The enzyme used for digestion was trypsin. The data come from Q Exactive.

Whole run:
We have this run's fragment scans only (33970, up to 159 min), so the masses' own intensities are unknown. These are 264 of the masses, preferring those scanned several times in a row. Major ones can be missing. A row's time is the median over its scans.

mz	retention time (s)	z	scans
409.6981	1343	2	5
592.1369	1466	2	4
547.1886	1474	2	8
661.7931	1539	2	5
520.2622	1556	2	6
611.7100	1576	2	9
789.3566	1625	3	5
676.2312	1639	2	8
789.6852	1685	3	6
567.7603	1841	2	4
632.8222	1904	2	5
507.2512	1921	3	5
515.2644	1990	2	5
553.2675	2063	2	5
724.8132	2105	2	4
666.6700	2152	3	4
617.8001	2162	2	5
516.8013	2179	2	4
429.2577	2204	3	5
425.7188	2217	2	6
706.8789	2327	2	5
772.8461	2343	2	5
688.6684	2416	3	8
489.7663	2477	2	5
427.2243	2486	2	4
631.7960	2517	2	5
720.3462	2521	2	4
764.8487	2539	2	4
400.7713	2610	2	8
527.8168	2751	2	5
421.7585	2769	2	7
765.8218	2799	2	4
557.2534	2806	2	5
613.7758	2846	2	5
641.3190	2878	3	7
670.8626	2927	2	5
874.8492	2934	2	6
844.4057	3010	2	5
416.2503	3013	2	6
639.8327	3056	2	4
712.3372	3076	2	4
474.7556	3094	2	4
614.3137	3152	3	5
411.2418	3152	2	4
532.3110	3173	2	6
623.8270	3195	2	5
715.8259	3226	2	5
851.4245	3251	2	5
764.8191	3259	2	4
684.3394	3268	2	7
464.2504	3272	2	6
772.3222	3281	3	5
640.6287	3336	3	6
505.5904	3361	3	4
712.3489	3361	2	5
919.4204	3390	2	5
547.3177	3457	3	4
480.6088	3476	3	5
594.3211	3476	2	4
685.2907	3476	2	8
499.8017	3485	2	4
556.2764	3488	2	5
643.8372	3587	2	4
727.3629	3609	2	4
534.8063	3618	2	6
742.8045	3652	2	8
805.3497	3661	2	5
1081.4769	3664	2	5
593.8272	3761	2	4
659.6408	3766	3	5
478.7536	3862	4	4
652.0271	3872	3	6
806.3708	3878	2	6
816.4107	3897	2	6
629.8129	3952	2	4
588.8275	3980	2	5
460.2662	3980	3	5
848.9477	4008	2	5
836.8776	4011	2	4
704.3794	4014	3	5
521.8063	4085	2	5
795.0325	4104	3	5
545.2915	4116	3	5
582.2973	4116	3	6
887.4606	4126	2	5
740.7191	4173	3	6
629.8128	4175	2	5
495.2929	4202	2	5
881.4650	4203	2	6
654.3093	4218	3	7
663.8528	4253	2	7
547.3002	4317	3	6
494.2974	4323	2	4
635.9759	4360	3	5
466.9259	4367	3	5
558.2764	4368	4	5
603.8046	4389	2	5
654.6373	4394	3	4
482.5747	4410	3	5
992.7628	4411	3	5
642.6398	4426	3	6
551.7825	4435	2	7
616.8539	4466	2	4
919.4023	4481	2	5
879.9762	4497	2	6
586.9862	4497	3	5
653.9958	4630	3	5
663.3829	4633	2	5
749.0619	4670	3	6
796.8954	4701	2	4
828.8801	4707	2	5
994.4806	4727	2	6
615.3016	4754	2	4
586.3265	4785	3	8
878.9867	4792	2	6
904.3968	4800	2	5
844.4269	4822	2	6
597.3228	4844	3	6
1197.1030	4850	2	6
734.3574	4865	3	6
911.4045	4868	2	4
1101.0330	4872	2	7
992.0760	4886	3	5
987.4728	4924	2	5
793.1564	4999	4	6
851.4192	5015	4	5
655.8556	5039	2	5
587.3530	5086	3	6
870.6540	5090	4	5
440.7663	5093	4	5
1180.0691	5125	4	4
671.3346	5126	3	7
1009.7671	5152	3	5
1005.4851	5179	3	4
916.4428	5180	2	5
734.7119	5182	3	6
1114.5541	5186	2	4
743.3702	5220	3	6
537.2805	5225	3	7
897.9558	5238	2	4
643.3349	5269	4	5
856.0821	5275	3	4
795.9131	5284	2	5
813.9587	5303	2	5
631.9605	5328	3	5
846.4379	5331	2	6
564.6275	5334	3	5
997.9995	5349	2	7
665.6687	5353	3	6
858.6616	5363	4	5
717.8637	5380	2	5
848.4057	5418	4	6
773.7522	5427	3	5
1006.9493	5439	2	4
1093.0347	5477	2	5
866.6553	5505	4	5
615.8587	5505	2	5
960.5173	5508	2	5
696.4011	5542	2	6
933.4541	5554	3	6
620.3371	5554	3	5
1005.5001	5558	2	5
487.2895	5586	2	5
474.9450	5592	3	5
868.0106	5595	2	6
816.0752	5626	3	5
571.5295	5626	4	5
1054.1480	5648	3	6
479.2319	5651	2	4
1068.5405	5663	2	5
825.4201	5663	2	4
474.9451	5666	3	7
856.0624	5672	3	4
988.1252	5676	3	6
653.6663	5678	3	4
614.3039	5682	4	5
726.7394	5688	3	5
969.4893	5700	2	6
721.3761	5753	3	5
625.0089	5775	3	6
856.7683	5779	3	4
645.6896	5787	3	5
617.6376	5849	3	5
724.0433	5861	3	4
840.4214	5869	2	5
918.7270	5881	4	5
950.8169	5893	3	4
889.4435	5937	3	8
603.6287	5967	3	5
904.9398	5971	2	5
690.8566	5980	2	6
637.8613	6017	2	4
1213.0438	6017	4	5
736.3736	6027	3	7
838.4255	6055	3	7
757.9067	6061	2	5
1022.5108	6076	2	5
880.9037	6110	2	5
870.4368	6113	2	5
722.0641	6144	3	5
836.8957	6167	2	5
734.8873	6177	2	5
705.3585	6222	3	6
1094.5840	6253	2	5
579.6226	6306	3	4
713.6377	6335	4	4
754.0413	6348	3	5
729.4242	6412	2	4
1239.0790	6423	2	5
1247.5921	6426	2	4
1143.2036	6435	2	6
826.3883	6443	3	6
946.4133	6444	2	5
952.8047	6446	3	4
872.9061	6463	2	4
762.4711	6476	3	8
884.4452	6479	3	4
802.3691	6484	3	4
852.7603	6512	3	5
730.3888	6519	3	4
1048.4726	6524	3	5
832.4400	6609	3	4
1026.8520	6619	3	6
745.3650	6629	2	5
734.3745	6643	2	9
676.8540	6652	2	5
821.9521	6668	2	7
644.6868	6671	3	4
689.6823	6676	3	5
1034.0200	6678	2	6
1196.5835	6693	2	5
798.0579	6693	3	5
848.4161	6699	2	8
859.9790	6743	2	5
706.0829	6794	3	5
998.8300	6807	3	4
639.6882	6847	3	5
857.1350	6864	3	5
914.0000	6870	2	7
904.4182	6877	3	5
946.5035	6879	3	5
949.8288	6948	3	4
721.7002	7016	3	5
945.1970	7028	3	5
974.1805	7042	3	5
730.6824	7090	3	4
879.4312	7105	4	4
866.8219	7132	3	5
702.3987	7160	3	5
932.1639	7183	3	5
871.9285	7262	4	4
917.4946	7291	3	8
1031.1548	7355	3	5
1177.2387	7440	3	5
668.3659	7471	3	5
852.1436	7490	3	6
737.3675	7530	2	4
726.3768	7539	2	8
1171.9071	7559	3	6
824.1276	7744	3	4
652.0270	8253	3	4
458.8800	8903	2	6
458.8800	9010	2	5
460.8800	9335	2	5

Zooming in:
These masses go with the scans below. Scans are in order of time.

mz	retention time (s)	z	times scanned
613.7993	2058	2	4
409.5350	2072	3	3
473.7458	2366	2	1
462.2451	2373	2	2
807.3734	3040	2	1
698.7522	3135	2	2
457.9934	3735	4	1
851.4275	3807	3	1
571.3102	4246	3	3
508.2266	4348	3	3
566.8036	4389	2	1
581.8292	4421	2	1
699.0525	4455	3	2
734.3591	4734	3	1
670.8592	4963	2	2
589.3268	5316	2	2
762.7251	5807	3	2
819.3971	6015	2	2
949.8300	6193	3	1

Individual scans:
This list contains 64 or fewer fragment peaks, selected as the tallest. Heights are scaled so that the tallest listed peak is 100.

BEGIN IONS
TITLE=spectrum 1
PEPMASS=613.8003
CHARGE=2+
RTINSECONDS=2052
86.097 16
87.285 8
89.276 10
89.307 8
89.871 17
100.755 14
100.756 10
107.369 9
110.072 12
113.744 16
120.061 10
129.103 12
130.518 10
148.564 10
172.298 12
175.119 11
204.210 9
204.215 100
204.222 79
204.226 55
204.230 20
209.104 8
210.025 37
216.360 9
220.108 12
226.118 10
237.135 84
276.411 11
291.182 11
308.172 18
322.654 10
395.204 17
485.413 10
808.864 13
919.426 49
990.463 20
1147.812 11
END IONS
Best hit: VHAPNPTDGYR (good)
Ion assignments: {"imm H": 110.072, "y1": 175.119, "b2": 237.135, "b3": 308.172, "y3": 395.204, "y8": 919.426, "y9": 990.463}

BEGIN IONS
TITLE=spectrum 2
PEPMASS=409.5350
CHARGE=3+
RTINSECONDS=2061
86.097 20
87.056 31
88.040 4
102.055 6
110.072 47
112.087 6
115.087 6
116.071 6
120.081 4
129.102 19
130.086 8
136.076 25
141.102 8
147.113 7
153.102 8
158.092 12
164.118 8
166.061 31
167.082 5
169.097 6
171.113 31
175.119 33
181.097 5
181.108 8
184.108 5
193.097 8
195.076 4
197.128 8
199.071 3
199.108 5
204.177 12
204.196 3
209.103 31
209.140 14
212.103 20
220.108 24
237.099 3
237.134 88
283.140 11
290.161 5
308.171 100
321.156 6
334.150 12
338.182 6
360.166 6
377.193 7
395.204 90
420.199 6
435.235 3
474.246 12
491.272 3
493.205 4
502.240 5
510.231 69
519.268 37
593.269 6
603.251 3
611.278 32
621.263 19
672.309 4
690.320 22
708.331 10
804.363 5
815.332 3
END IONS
The same neutral mass as scan 1, at another charge and at about the same time. Recurring here: that scan's b2, b3, y1 and y3.
Best hit: VHAPNPTDGYR (firm)
Ion assignments: {"imm N": 87.056, "imm D": 88.040, "imm H": 110.072, "imm R-NH3": 112.087, "imm Y": 136.076, "internal-AP-CO": 141.102, "y1-NH3": 158.092, "internal-AP": 169.097, "internal-PT-CO": 171.113, "y1": 175.119, "internal-PT-H2O": 181.097, "internal-HA-CO": 181.108, "internal-PN-CO": 184.108, "internal-PT": 199.108, "internal-HA": 209.103, "a2": 209.140, "internal-PN": 212.103, "b2": 237.134, "internal-APN": 283.140, "b3-H2O": 290.161, "b3": 308.171, "y2-NH3": 321.156, "y2": 338.182, "y3-H2O": 377.193, "y3": 395.204, "internal-HAPN": 420.199, "a5": 491.272, "y4-NH3": 493.205, "b5-NH3": 502.240, "y4": 510.231, "b5": 519.268, "y5-H2O": 593.269, "y5": 611.278, "y6-H2O": 690.320, "y6": 708.331, "y7-H2O": 804.363}

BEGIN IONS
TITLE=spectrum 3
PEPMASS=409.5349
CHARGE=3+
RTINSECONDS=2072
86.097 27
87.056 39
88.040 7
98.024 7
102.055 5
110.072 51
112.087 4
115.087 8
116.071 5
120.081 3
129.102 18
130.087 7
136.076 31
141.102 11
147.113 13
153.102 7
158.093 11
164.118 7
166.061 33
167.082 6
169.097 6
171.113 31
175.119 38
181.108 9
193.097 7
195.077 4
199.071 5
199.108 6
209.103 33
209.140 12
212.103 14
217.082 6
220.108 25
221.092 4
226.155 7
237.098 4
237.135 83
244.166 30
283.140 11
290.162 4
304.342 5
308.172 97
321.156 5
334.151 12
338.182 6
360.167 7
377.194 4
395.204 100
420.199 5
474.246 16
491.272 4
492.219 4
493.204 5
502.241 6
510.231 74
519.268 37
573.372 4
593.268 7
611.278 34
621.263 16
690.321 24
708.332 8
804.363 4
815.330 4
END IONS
Same precursor as scan 2 and at about the same time. Shared peaks include scan 2's b3, b5, y1, y2, y3, y4, y5 and y6.
Best hit: VHAPNPTDGYR (firm)
Ion assignments: {"imm N": 87.056, "imm D": 88.040, "imm H": 110.072, "imm R-NH3": 112.087, "imm Y": 136.076, "internal-AP-CO": 141.102, "y1-NH3": 158.093, "internal-AP": 169.097, "internal-PT-CO": 171.113, "y1": 175.119, "internal-HA-CO": 181.108, "internal-GY-CO": 193.097, "internal-TD-H2O": 199.071, "internal-PT": 199.108, "internal-HA": 209.103, "a2": 209.140, "internal-PN": 212.103, "internal-TD": 217.082, "internal-GY": 221.092, "b2": 237.135, "internal-APN": 283.140, "b3-H2O": 290.162, "b3": 308.172, "y2-NH3": 321.156, "y2": 338.182, "y3-H2O": 377.194, "y3": 395.204, "internal-HAPN": 420.199, "a5": 491.272, "y4-H2O": 492.219, "y4-NH3": 493.204, "b5-NH3": 502.241, "y4": 510.231, "b5": 519.268, "y5-H2O": 593.268, "y5": 611.278, "y6-H2O": 690.321, "y6": 708.332, "y7-H2O": 804.363}

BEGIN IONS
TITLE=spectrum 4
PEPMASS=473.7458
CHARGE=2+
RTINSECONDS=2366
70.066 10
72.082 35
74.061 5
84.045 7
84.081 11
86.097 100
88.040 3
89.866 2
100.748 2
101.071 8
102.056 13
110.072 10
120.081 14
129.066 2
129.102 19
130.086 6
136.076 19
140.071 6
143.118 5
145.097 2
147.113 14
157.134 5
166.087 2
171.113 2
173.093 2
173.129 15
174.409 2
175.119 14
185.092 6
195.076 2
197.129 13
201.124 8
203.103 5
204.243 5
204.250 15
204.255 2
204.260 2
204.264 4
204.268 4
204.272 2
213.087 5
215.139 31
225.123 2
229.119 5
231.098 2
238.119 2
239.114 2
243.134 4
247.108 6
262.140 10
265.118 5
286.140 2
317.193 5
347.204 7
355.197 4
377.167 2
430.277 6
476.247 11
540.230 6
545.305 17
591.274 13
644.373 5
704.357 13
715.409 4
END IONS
Best hit: EILDEATR (good)
Ion assignments: {"imm T": 74.061, "imm E-H2O": 84.045, "imm L/I": 86.097, "imm D": 88.040, "a1": 102.056, "y1": 175.119, "a2": 215.139, "b2-H2O": 225.123, "b2": 243.134, "y3": 347.204, "y4": 476.247, "y5": 591.274, "y6": 704.357}

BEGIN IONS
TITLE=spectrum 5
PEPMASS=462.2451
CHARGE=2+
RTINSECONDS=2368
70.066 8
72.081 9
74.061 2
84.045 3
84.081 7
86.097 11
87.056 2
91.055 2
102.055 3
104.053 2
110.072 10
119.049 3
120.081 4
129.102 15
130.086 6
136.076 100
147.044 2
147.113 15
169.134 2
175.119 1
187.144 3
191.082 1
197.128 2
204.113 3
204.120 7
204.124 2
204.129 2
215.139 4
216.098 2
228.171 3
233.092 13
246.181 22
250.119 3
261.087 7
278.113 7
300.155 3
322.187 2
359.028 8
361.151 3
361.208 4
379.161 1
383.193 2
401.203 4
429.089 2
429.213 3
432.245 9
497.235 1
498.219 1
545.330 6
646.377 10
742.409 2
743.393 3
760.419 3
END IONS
Best hit: YNTLADVK (firm)
Ion assignments: {"imm V": 72.081, "imm T": 74.061, "imm K-NH3": 84.081, "imm L/I": 86.097, "imm N": 87.056, "y1-H2O": 129.102, "y1-NH3": 130.086, "imm Y": 136.076, "y1": 147.113, "internal-TL-CO": 187.144, "internal-TL-H2O": 197.128, "internal-TL": 215.139, "internal-NT": 216.098, "y2-H2O": 228.171, "y2": 246.181, "a2": 250.119, "b2-NH3": 261.087, "b2": 278.113, "internal-LAD": 300.155, "b3-H2O": 361.151, "y3": 361.208, "b3": 379.161, "internal-TLAD": 401.203, "y4": 432.245, "y5": 545.330, "y6": 646.377, "y7-H2O": 742.409, "y7-NH3": 743.393, "y7": 760.419}

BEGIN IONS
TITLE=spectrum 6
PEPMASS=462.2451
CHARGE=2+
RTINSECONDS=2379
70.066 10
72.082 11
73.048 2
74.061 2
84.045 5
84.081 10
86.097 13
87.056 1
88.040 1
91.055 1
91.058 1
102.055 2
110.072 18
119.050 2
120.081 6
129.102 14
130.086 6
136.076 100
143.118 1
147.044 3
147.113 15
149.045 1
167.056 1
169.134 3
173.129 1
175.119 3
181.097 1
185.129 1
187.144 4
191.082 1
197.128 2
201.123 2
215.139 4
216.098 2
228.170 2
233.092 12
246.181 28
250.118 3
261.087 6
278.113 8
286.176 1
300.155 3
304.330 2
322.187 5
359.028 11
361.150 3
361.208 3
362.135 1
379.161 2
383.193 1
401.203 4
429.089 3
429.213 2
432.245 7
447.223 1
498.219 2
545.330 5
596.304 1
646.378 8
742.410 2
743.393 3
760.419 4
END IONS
The same precursor as scan 5 and at about the same time. Recurring here: that scan's b3, y1, y2, y3, y4, y5, y6 and y7.
Best hit: YNTLADVK (firm)
Ion assignments: {"imm V": 72.082, "imm T": 74.061, "imm K-NH3": 84.081, "imm L/I": 86.097, "imm N": 87.056, "imm D": 88.040, "y1-H2O": 129.102, "y1-NH3": 130.086, "imm Y": 136.076, "y1": 147.113, "internal-LA": 185.129, "internal-TL-CO": 187.144, "internal-TL-H2O": 197.128, "internal-TL": 215.139, "internal-NT": 216.098, "y2-H2O": 228.170, "y2": 246.181, "a2": 250.118, "b2-NH3": 261.087, "b2": 278.113, "internal-TLA": 286.176, "internal-LAD": 300.155, "b3-H2O": 361.150, "y3": 361.208, "b3-NH3": 362.135, "b3": 379.161, "internal-TLAD": 401.203, "y4": 432.245, "y5": 545.330, "y6": 646.378, "y7-H2O": 742.410, "y7-NH3": 743.393, "y7": 760.419}

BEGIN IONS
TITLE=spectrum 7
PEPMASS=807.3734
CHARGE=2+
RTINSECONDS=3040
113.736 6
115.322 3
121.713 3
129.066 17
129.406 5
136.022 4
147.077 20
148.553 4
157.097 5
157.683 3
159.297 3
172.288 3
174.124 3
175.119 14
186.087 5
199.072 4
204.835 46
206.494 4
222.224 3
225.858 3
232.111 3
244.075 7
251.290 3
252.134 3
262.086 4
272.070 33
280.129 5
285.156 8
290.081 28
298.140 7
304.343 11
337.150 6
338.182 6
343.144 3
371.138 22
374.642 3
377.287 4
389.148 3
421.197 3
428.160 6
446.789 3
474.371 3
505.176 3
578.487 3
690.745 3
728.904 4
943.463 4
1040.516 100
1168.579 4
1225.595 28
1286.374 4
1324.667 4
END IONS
Best hit: EC[Carbamidomethyl]VGQPNTNYIYR (firm)
Ion assignments: {"internal-VG": 157.097, "y1": 175.119, "internal-GQ": 186.087, "a2": 262.086, "b2-H2O": 272.070, "internal-VGQ": 285.156, "b2": 290.081, "y2": 338.182, "b3-H2O": 371.138, "b3": 389.148, "b4-H2O": 428.160, "y7": 943.463, "y8": 1040.516, "y9": 1168.579, "y10": 1225.595, "y11": 1324.667}

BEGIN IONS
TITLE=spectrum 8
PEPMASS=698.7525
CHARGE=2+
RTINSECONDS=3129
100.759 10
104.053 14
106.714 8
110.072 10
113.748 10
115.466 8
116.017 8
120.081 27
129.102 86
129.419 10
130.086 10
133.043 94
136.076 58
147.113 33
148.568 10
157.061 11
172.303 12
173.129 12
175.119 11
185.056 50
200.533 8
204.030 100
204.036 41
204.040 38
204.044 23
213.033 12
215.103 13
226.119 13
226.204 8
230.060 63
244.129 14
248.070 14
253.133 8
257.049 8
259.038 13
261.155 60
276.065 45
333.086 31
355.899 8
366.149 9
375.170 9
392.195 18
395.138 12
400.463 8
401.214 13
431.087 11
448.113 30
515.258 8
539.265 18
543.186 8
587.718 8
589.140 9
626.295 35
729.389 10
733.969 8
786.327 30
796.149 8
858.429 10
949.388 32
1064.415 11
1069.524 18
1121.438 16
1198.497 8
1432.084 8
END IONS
Best hit: C[Carbamidomethyl]DGDYC[Carbamidomethyl]SFMNK (firm)
Ion assignments: {"imm M": 104.053, "imm F": 120.081, "y1-H2O": 129.102, "y1-NH3": 130.086, "a1": 133.043, "imm Y": 136.076, "y1": 147.113, "y2-NH3": 244.129, "a2": 248.070, "y2": 261.155, "b2": 276.065, "b3": 333.086, "internal-SFM": 366.149, "y3-NH3": 375.170, "y3": 392.195, "internal-C[Carbamidomethyl]SF": 395.138, "b4": 448.113, "y4": 539.265, "y5": 626.295, "y6": 786.327, "y7": 949.388, "y8": 1064.415, "y9": 1121.438}

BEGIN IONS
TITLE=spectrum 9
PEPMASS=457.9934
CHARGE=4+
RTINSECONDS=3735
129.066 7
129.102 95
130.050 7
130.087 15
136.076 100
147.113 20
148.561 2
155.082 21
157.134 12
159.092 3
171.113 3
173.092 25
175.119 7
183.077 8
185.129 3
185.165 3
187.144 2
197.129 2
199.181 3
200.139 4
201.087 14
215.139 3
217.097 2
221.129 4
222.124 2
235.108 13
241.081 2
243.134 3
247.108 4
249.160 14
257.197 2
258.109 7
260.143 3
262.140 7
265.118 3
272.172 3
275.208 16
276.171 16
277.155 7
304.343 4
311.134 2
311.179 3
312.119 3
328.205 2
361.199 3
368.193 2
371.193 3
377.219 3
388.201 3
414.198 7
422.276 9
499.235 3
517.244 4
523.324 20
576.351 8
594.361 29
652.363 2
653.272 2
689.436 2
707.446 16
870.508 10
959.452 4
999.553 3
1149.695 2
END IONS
Best hit: MKQELEAEYLATFKK (firm)
Ion assignments: {"y1-H2O": 129.102, "y1-NH3": 130.087, "imm Y": 136.076, "y1": 147.113, "internal-AT-H2O": 155.082, "internal-LA-CO": 157.134, "internal-AT": 173.092, "internal-EA-H2O": 183.077, "internal-LA": 185.129, "internal-EA": 201.087, "internal-EL-CO": 215.139, "internal-EL": 243.134, "internal-YL-CO": 249.160, "y2-H2O": 257.197, "internal-QE": 258.109, "b2": 260.143, "y2": 275.208, "internal-FK": 276.171, "internal-YL": 277.155, "internal-QEL": 371.193, "internal-TFK": 377.219, "b3": 388.201, "y3": 422.276, "b4-H2O": 499.235, "b4": 517.244, "y4": 523.324, "y5-H2O": 576.351, "y5": 594.361, "y6-H2O": 689.436, "y6": 707.446, "y7": 870.508, "b8": 959.452, "y8": 999.553}

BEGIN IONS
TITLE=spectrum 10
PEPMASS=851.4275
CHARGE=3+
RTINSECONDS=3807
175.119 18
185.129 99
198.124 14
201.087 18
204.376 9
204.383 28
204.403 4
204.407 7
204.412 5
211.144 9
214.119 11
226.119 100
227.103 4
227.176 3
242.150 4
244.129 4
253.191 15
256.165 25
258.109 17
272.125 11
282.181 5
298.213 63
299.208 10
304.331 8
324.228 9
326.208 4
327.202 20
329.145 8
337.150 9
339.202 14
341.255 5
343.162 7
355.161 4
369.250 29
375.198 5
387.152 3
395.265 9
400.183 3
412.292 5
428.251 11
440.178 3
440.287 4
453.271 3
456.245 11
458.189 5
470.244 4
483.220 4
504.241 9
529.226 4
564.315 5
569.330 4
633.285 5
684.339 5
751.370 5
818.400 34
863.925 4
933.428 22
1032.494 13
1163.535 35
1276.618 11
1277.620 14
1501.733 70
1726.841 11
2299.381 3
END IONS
Best hit: ALLAAEGAEPQPQIMVDGKEEAER (firm)
Ion assignments: {"y1": 175.119, "b2": 185.129, "internal-PQ-CO": 198.124, "internal-AE": 201.087, "internal-PQ": 226.119, "internal-EP": 227.103, "internal-LL": 227.176, "internal-QI": 242.150, "internal-LAA": 256.165, "internal-AEG": 258.109, "internal-AAE": 272.125, "b3": 298.213, "internal-AAEG": 329.145, "internal-EPQ-H2O": 337.150, "internal-PQI": 339.202, "a4": 341.255, "internal-EPQ": 355.161, "b4": 369.250, "y3": 375.198, "internal-EGAE": 387.152, "a5": 412.292, "b5": 440.287, "internal-PQIM": 470.244, "y4": 504.241, "internal-PQPQI": 564.315, "b6": 569.330, "y5": 633.285, "internal-PQIMVD": 684.339, "y13++": 751.370, "y7": 818.400, "y15++": 863.925, "y8": 933.428, "y9": 1032.494, "y10": 1163.535, "y11": 1276.618, "y11 13C": 1277.620, "y13": 1501.733, "y15": 1726.841}

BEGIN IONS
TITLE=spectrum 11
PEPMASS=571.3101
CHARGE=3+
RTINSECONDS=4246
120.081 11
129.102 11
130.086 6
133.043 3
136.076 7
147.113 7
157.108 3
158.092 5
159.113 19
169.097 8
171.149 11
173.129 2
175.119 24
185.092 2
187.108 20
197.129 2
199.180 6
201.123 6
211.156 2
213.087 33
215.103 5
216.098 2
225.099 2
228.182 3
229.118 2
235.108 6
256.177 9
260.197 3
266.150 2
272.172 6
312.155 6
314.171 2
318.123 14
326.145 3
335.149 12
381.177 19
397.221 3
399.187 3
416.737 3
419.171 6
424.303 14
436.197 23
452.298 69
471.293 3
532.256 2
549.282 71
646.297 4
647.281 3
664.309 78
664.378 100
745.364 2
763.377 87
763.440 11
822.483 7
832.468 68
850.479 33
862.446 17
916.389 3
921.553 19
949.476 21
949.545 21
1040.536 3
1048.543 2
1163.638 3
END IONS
Best hit: RVPVPDVSVVDLTC[Carbamidomethyl]R (firm)
Ion assignments: {"b2-NH3++": 120.081, "imm C(cam)": 133.043, "y1-H2O": 157.108, "y1-NH3": 158.092, "internal-VS-CO": 159.113, "internal-VS-H2O": 169.097, "y1": 175.119, "internal-PD-CO": 185.092, "internal-VS": 187.108, "internal-VP": 197.129, "internal-DL-CO": 201.123, "internal-PD": 213.087, "internal-DV": 215.103, "a2": 228.182, "internal-DL": 229.118, "b2": 256.177, "internal-VPD": 312.155, "internal-VVD": 314.171, "y2-NH3": 318.123, "y2": 335.149, "internal-PDVS": 399.187, "b8-H2O++": 416.737, "y3-NH3": 419.171, "a4": 424.303, "y3": 436.197, "b4": 452.298, "y4-NH3": 532.256, "y4": 549.282, "y5-H2O": 646.297, "y5-NH3": 647.281, "y5": 664.309, "b6": 664.378, "y6-H2O": 745.364, "y6": 763.377, "b7": 763.440, "a8": 822.483, "b8-H2O": 832.468, "b8": 850.479, "y7": 862.446, "a9": 921.553, "y8": 949.476, "b9": 949.545, "y9": 1048.543, "b11": 1163.638}

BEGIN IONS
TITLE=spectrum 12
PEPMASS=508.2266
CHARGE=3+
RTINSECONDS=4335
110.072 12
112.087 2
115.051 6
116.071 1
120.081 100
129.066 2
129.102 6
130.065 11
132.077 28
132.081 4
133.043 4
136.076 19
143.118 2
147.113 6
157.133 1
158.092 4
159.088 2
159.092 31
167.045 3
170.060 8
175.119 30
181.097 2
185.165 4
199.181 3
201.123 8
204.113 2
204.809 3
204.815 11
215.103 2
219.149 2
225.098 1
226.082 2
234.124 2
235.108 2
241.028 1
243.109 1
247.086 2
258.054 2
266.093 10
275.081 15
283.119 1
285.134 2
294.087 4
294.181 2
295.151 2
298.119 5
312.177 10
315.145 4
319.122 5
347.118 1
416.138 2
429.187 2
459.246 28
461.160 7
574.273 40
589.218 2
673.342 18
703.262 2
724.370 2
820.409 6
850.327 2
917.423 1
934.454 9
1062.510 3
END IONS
Best hit: NC[Carbamidomethyl]WQNFVDFHR (firm)
Ion assignments: {"imm H": 110.072, "imm R-NH3": 112.087, "imm F": 120.081, "imm C(cam)": 133.043, "y1-NH3": 158.092, "imm W": 159.092, "y1": 175.119, "internal-VD": 215.103, "internal-QN": 243.109, "a2": 247.086, "b2-NH3": 258.054, "b2": 275.081, "internal-FH": 285.134, "y2-NH3": 295.151, "y2": 312.177, "internal-WQ": 315.145, "internal-C[Carbamidomethyl]W-CO": 319.122, "internal-C[Carbamidomethyl]W": 347.118, "internal-WQN": 429.187, "y3": 459.246, "b3": 461.160, "y4": 574.273, "b4": 589.218, "y5": 673.342, "b5": 703.262, "y6": 820.409, "b6": 850.327, "y7-NH3": 917.423, "y7": 934.454, "y8": 1062.510}

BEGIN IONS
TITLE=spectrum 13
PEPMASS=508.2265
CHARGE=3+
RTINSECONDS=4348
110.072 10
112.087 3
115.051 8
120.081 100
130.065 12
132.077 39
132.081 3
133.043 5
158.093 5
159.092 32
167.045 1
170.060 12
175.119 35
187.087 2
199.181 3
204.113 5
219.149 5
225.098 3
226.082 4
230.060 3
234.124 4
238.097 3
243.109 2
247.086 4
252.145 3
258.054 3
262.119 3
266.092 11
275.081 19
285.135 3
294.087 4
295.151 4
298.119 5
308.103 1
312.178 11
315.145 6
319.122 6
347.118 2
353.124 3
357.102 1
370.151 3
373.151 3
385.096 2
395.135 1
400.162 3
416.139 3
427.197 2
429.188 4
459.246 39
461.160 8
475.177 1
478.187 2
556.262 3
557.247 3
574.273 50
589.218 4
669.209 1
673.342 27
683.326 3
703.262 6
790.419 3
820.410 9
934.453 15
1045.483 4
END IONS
Same precursor as scan 12 and at about the same time. Shared peaks include scan 12's b5, y1, y2, y3, y4, y5, y6 and y7.
Best hit: NC[Carbamidomethyl]WQNFVDFHR (firm)
Ion assignments: {"imm H": 110.072, "imm R-NH3": 112.087, "imm F": 120.081, "imm C(cam)": 133.043, "y1-NH3": 158.093, "imm W": 159.092, "y1": 175.119, "internal-NF-CO": 234.124, "internal-QN": 243.109, "a2": 247.086, "b2-NH3": 258.054, "internal-NF": 262.119, "b2": 275.081, "internal-FH": 285.135, "y2-NH3": 295.151, "y2": 312.178, "internal-WQ": 315.145, "internal-C[Carbamidomethyl]W-CO": 319.122, "internal-C[Carbamidomethyl]W": 347.118, "internal-DFH": 400.162, "internal-WQN": 429.188, "y3": 459.246, "b3": 461.160, "internal-C[Carbamidomethyl]WQ": 475.177, "y4-H2O": 556.262, "y4-NH3": 557.247, "y4": 574.273, "b4": 589.218, "y5": 673.342, "b5": 703.262, "y6": 820.410, "y7": 934.453, "y8-NH3": 1045.483}

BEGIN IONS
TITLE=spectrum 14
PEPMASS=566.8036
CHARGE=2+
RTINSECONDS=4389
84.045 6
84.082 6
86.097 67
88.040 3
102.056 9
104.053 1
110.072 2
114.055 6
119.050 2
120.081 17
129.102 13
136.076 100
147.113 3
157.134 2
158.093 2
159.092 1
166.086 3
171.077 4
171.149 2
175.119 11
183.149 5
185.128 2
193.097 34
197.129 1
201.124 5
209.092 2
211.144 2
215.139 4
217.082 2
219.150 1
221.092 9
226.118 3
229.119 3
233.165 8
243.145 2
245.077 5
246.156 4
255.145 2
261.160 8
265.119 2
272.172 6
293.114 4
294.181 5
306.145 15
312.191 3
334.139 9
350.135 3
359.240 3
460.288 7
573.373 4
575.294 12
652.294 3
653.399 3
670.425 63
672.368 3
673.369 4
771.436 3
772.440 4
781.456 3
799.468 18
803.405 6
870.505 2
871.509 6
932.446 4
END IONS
Best hit: [Acetyl]-AGYEPLTLAR (firm)
Ion assignments: {"imm E-H2O": 84.045, "imm L/I": 86.097, "imm E": 102.056, "b1": 114.055, "imm Y": 136.076, "internal-LA-CO": 157.134, "y1-NH3": 158.093, "b2": 171.077, "y1": 175.119, "internal-PL-CO": 183.149, "internal-LA": 185.128, "internal-GY-CO": 193.097, "internal-LT-H2O": 197.129, "internal-PL": 211.144, "internal-LT": 215.139, "internal-GY": 221.092, "y2": 246.156, "internal-YE-CO": 265.119, "internal-YE": 293.114, "internal-PLT-H2O": 294.181, "a3": 306.145, "internal-PLT": 312.191, "b3": 334.139, "internal-GYE": 350.135, "y3": 359.240, "y4": 460.288, "y5": 573.373, "y6-NH3": 653.399, "y6": 670.425, "y7-H2O": 781.456, "y7": 799.468}

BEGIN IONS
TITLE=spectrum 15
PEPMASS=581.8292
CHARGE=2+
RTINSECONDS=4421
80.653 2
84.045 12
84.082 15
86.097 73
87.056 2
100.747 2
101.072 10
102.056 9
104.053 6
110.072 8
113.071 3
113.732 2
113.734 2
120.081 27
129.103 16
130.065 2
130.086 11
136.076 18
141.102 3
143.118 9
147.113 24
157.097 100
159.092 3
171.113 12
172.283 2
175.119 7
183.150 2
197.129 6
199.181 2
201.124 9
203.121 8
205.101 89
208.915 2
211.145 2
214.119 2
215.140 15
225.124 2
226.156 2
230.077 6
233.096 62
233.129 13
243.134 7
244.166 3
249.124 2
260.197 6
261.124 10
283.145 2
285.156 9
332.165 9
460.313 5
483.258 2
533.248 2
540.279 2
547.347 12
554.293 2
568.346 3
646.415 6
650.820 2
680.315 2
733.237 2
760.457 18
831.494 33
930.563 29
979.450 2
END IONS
Best hit: TMVANVSSLLK (firm)
Ion assignments: {"imm K-NH3": 84.082, "imm L/I": 86.097, "imm N": 87.056, "imm M": 104.053, "y1-H2O": 129.103, "y1-NH3": 130.086, "internal-VA-CO": 143.118, "y1": 147.113, "internal-VA": 171.113, "internal-SL": 201.124, "a2": 205.101, "internal-NV": 214.119, "b2": 233.096, "y2": 260.197, "internal-VAN": 285.156, "b3": 332.165, "y4": 460.313, "y5": 547.347, "y6": 646.415, "y7": 760.457, "y8": 831.494, "y9": 930.563}

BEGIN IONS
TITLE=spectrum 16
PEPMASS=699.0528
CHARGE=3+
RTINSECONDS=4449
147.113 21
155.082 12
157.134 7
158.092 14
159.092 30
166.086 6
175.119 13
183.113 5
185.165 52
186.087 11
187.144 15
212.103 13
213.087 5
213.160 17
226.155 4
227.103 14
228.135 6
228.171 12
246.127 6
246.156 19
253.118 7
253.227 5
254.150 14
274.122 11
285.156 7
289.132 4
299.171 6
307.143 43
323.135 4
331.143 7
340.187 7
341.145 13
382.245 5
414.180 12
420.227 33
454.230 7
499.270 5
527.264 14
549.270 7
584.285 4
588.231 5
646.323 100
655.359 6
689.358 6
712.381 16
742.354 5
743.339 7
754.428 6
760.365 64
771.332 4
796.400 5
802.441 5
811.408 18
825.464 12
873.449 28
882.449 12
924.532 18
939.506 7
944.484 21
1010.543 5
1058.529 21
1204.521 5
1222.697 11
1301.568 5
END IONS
Best hit: LVKPGVC[Carbamidomethyl]LGLNAINPELC[Carbamidomethyl]K (firm)
Ion assignments: {"y1": 147.113, "internal-PG": 155.082, "internal-NA-CO": 158.092, "a2": 185.165, "internal-NA": 186.087, "internal-NP": 212.103, "b2": 213.160, "internal-KP": 226.155, "internal-PE": 227.103, "internal-LN": 228.135, "internal-VK": 228.171, "internal-C[Carbamidomethyl]L-CO": 246.127, "internal-PGV": 254.150, "internal-C[Carbamidomethyl]L": 274.122, "internal-GLN": 285.156, "y2-H2O": 289.132, "internal-LNA": 299.171, "y2": 307.143, "internal-NPE-H2O": 323.135, "internal-C[Carbamidomethyl]LG": 331.143, "internal-PEL": 340.187, "internal-NPE": 341.145, "internal-VKPG": 382.245, "internal-PGVC[Carbamidomethyl]": 414.180, "y3": 420.227, "internal-INPE": 454.230, "internal-PGVC[Carbamidomethyl]L": 527.264, "y4": 549.270, "internal-PGVC[Carbamidomethyl]LG": 584.285, "y5": 646.323, "y6-H2O": 742.354, "y6-NH3": 743.339, "b7": 754.428, "y6": 760.365, "y7": 873.449, "b9": 924.532, "y8": 944.484, "y9": 1058.529, "b12": 1222.697}

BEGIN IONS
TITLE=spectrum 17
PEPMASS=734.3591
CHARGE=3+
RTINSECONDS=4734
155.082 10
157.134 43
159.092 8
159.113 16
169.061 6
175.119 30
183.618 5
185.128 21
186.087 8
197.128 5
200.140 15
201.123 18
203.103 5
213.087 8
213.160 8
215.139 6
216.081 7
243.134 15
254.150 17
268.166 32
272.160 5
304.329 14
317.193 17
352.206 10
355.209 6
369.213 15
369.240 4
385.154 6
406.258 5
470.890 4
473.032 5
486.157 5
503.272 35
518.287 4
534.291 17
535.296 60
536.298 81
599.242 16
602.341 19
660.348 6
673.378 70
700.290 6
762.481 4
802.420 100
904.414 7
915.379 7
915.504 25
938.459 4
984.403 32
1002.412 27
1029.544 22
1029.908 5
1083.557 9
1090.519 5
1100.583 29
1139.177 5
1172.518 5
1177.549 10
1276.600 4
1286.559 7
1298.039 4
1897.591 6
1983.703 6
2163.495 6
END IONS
Best hit: C[Carbamidomethyl]MGHLTTGGSVANIEAVWAAR (firm)
Ion assignments: {"imm W": 159.092, "y1": 175.119, "internal-AN": 186.087, "internal-LT-H2O": 197.128, "internal-TT": 203.103, "internal-LT": 215.139, "internal-IE": 243.134, "y3": 317.193, "b4": 486.157, "y4": 503.272, "b5": 599.242, "y5": 602.341, "y6": 673.378, "b6": 700.290, "y7": 802.420, "b9": 915.379, "y8": 915.504, "b10-H2O": 984.403, "b10": 1002.412, "y9": 1029.544, "y10-NH3": 1083.557, "y10": 1100.583, "b12": 1172.518, "b13": 1286.559}

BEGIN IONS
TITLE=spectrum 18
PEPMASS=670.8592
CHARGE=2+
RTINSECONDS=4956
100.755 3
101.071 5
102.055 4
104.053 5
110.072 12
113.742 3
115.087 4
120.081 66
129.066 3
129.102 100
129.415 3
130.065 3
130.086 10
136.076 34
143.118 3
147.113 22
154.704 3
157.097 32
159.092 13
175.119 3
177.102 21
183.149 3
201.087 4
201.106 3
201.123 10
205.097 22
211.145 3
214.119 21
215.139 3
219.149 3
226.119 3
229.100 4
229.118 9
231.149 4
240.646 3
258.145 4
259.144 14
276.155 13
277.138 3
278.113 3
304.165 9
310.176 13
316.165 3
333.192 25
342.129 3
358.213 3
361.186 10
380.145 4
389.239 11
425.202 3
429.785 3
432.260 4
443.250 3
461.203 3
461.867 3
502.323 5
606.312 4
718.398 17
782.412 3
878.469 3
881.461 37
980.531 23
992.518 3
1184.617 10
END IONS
Best hit: GVGFVYSELLEK (firm)
Ion assignments: {"imm E": 102.055, "imm F": 120.081, "a2": 129.102, "y1-NH3": 130.086, "imm Y": 136.076, "y1": 147.113, "b2": 157.097, "internal-GF-CO": 177.102, "internal-GF": 205.097, "b3": 214.119, "y2-H2O": 258.145, "y2": 276.155, "internal-VGF": 304.165, "a4": 333.192, "b4": 361.186, "internal-YSE": 380.145, "y3": 389.239, "internal-SELL": 443.250, "y4": 502.323, "y6": 718.398, "y7": 881.461, "y8": 980.531, "y10": 1184.617}

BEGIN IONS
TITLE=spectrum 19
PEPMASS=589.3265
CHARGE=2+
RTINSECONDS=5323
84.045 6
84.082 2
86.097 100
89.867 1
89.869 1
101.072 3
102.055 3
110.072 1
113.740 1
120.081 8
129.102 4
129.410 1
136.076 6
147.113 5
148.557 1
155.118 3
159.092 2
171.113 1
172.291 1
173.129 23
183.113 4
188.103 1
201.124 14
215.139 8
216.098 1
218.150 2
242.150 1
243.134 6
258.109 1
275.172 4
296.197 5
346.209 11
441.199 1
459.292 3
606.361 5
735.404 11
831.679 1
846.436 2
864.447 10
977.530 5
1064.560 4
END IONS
Best hit: none found

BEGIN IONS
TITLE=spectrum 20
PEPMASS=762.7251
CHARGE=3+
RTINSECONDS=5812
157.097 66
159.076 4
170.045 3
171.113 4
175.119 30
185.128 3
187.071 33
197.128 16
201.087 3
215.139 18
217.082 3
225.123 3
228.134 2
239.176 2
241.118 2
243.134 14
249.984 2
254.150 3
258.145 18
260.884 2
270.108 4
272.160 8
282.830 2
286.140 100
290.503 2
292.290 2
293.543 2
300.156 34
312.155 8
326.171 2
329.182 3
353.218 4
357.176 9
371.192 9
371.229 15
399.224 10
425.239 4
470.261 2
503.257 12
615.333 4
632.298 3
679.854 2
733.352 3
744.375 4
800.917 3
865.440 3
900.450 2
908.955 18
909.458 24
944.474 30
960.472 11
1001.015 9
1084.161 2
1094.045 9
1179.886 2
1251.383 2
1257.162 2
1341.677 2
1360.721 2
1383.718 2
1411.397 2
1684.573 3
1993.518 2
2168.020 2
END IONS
Best hit: VGEIASELEELRSQLEQAER (firm)
Ion assignments: {"b2": 157.097, "internal-AS": 159.076, "y1": 175.119, "internal-IA": 185.128, "internal-GE": 187.071, "internal-AE": 201.087, "internal-EI-CO": 215.139, "internal-SE": 217.082, "internal-EI-H2O": 225.123, "internal-EI": 243.134, "internal-IAS-H2O": 254.150, "a3": 258.145, "internal-IAS": 272.160, "b3": 286.140, "internal-GEI": 300.156, "internal-SQL": 329.182, "internal-QLE": 371.192, "a4": 371.229, "b4": 399.224, "b5": 470.261, "y4": 503.257, "y10++": 615.333, "y5": 632.298, "y11++": 679.854, "y12++": 744.375, "y13++": 800.917, "y14++": 865.440, "y15-NH3++": 900.450, "y15++": 908.955, "y15++ 13C": 909.458, "y16++": 944.474, "y8": 960.472, "y17++": 1001.015, "y19++": 1094.045, "y11-NH3": 1341.677}

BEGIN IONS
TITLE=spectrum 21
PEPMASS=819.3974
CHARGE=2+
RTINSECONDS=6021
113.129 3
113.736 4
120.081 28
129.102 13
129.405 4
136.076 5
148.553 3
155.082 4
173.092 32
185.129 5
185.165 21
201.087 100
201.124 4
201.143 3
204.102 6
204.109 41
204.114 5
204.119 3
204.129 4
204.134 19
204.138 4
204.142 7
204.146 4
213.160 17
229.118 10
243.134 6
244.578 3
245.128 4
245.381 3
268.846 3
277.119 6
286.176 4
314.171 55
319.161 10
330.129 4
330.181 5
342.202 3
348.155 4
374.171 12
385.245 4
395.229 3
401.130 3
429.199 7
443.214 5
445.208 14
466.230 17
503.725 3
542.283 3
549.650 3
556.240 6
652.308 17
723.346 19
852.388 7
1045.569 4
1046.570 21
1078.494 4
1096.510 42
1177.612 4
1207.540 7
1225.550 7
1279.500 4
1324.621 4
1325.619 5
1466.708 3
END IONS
Best hit: AEIVEPFEAWFDGK (firm)
Ion assignments: {"imm F": 120.081, "y1-H2O": 129.102, "a2": 173.092, "internal-IV-CO": 185.165, "b2": 201.087, "internal-VE-CO": 201.124, "y2": 204.134, "internal-IV": 213.160, "internal-VE": 229.118, "internal-EI": 243.134, "internal-PF": 245.128, "internal-FE": 277.119, "a3": 286.176, "b3": 314.171, "y3": 319.161, "internal-EIV": 342.202, "internal-FEA": 348.155, "internal-EPF": 374.171, "b4-H2O": 395.229, "internal-PFEA": 445.208, "y4": 466.230, "b5": 542.283, "y5": 652.308, "y6": 723.346, "y7": 852.388, "y9-H2O": 1078.494, "y9": 1096.510, "y10-H2O": 1207.540, "y10": 1225.550, "y11": 1324.621, "y11 13C": 1325.619}

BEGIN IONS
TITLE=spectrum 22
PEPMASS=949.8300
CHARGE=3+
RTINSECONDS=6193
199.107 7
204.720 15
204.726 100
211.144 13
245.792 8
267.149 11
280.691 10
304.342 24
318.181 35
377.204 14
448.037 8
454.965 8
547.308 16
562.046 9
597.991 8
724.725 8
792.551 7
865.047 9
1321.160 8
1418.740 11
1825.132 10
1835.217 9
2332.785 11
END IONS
Best hit: GLFFFDNSFRPVPLEQQYIGITEK as its M+2 isotope (tentative)
Ion assignments: {"b3": 318.181, "y3": 377.204, "y5": 547.308, "y12": 1418.740}

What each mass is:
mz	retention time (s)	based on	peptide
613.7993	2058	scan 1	VHAPNPTDGYR
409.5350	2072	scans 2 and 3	VHAPNPTDGYR
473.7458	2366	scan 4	EILDEATR
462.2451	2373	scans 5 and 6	YNTLADVK
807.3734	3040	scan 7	EC[Carbamidomethyl]VGQPNTNYIYR
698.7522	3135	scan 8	C[Carbamidomethyl]DGDYC[Carbamidomethyl]SFMNK
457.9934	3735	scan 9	MKQELEAEYLATFKK
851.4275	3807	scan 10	ALLAAEGAEPQPQIMVDGKEEAER
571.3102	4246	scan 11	RVPVPDVSVVDLTC[Carbamidomethyl]R
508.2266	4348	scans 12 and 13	NC[Carbamidomethyl]WQNFVDFHR
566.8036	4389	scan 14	[Acetyl]-AGYEPLTLAR
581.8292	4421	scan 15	TMVANVSSLLK
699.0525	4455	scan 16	LVKPGVC[Carbamidomethyl]LGLNAINPELC[Carbamidomethyl]K
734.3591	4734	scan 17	C[Carbamidomethyl]MGHLTTGGSVANIEAVWAAR
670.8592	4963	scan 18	GVGFVYSELLEK
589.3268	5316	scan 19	unknown
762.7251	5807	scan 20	VGEIASELEELRSQLEQAER
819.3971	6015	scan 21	AEIVEPFEAWFDGK
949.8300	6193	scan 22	GLFFFDNSFRPVPLEQQYIGITEK as its M+2 isotope (uncertain)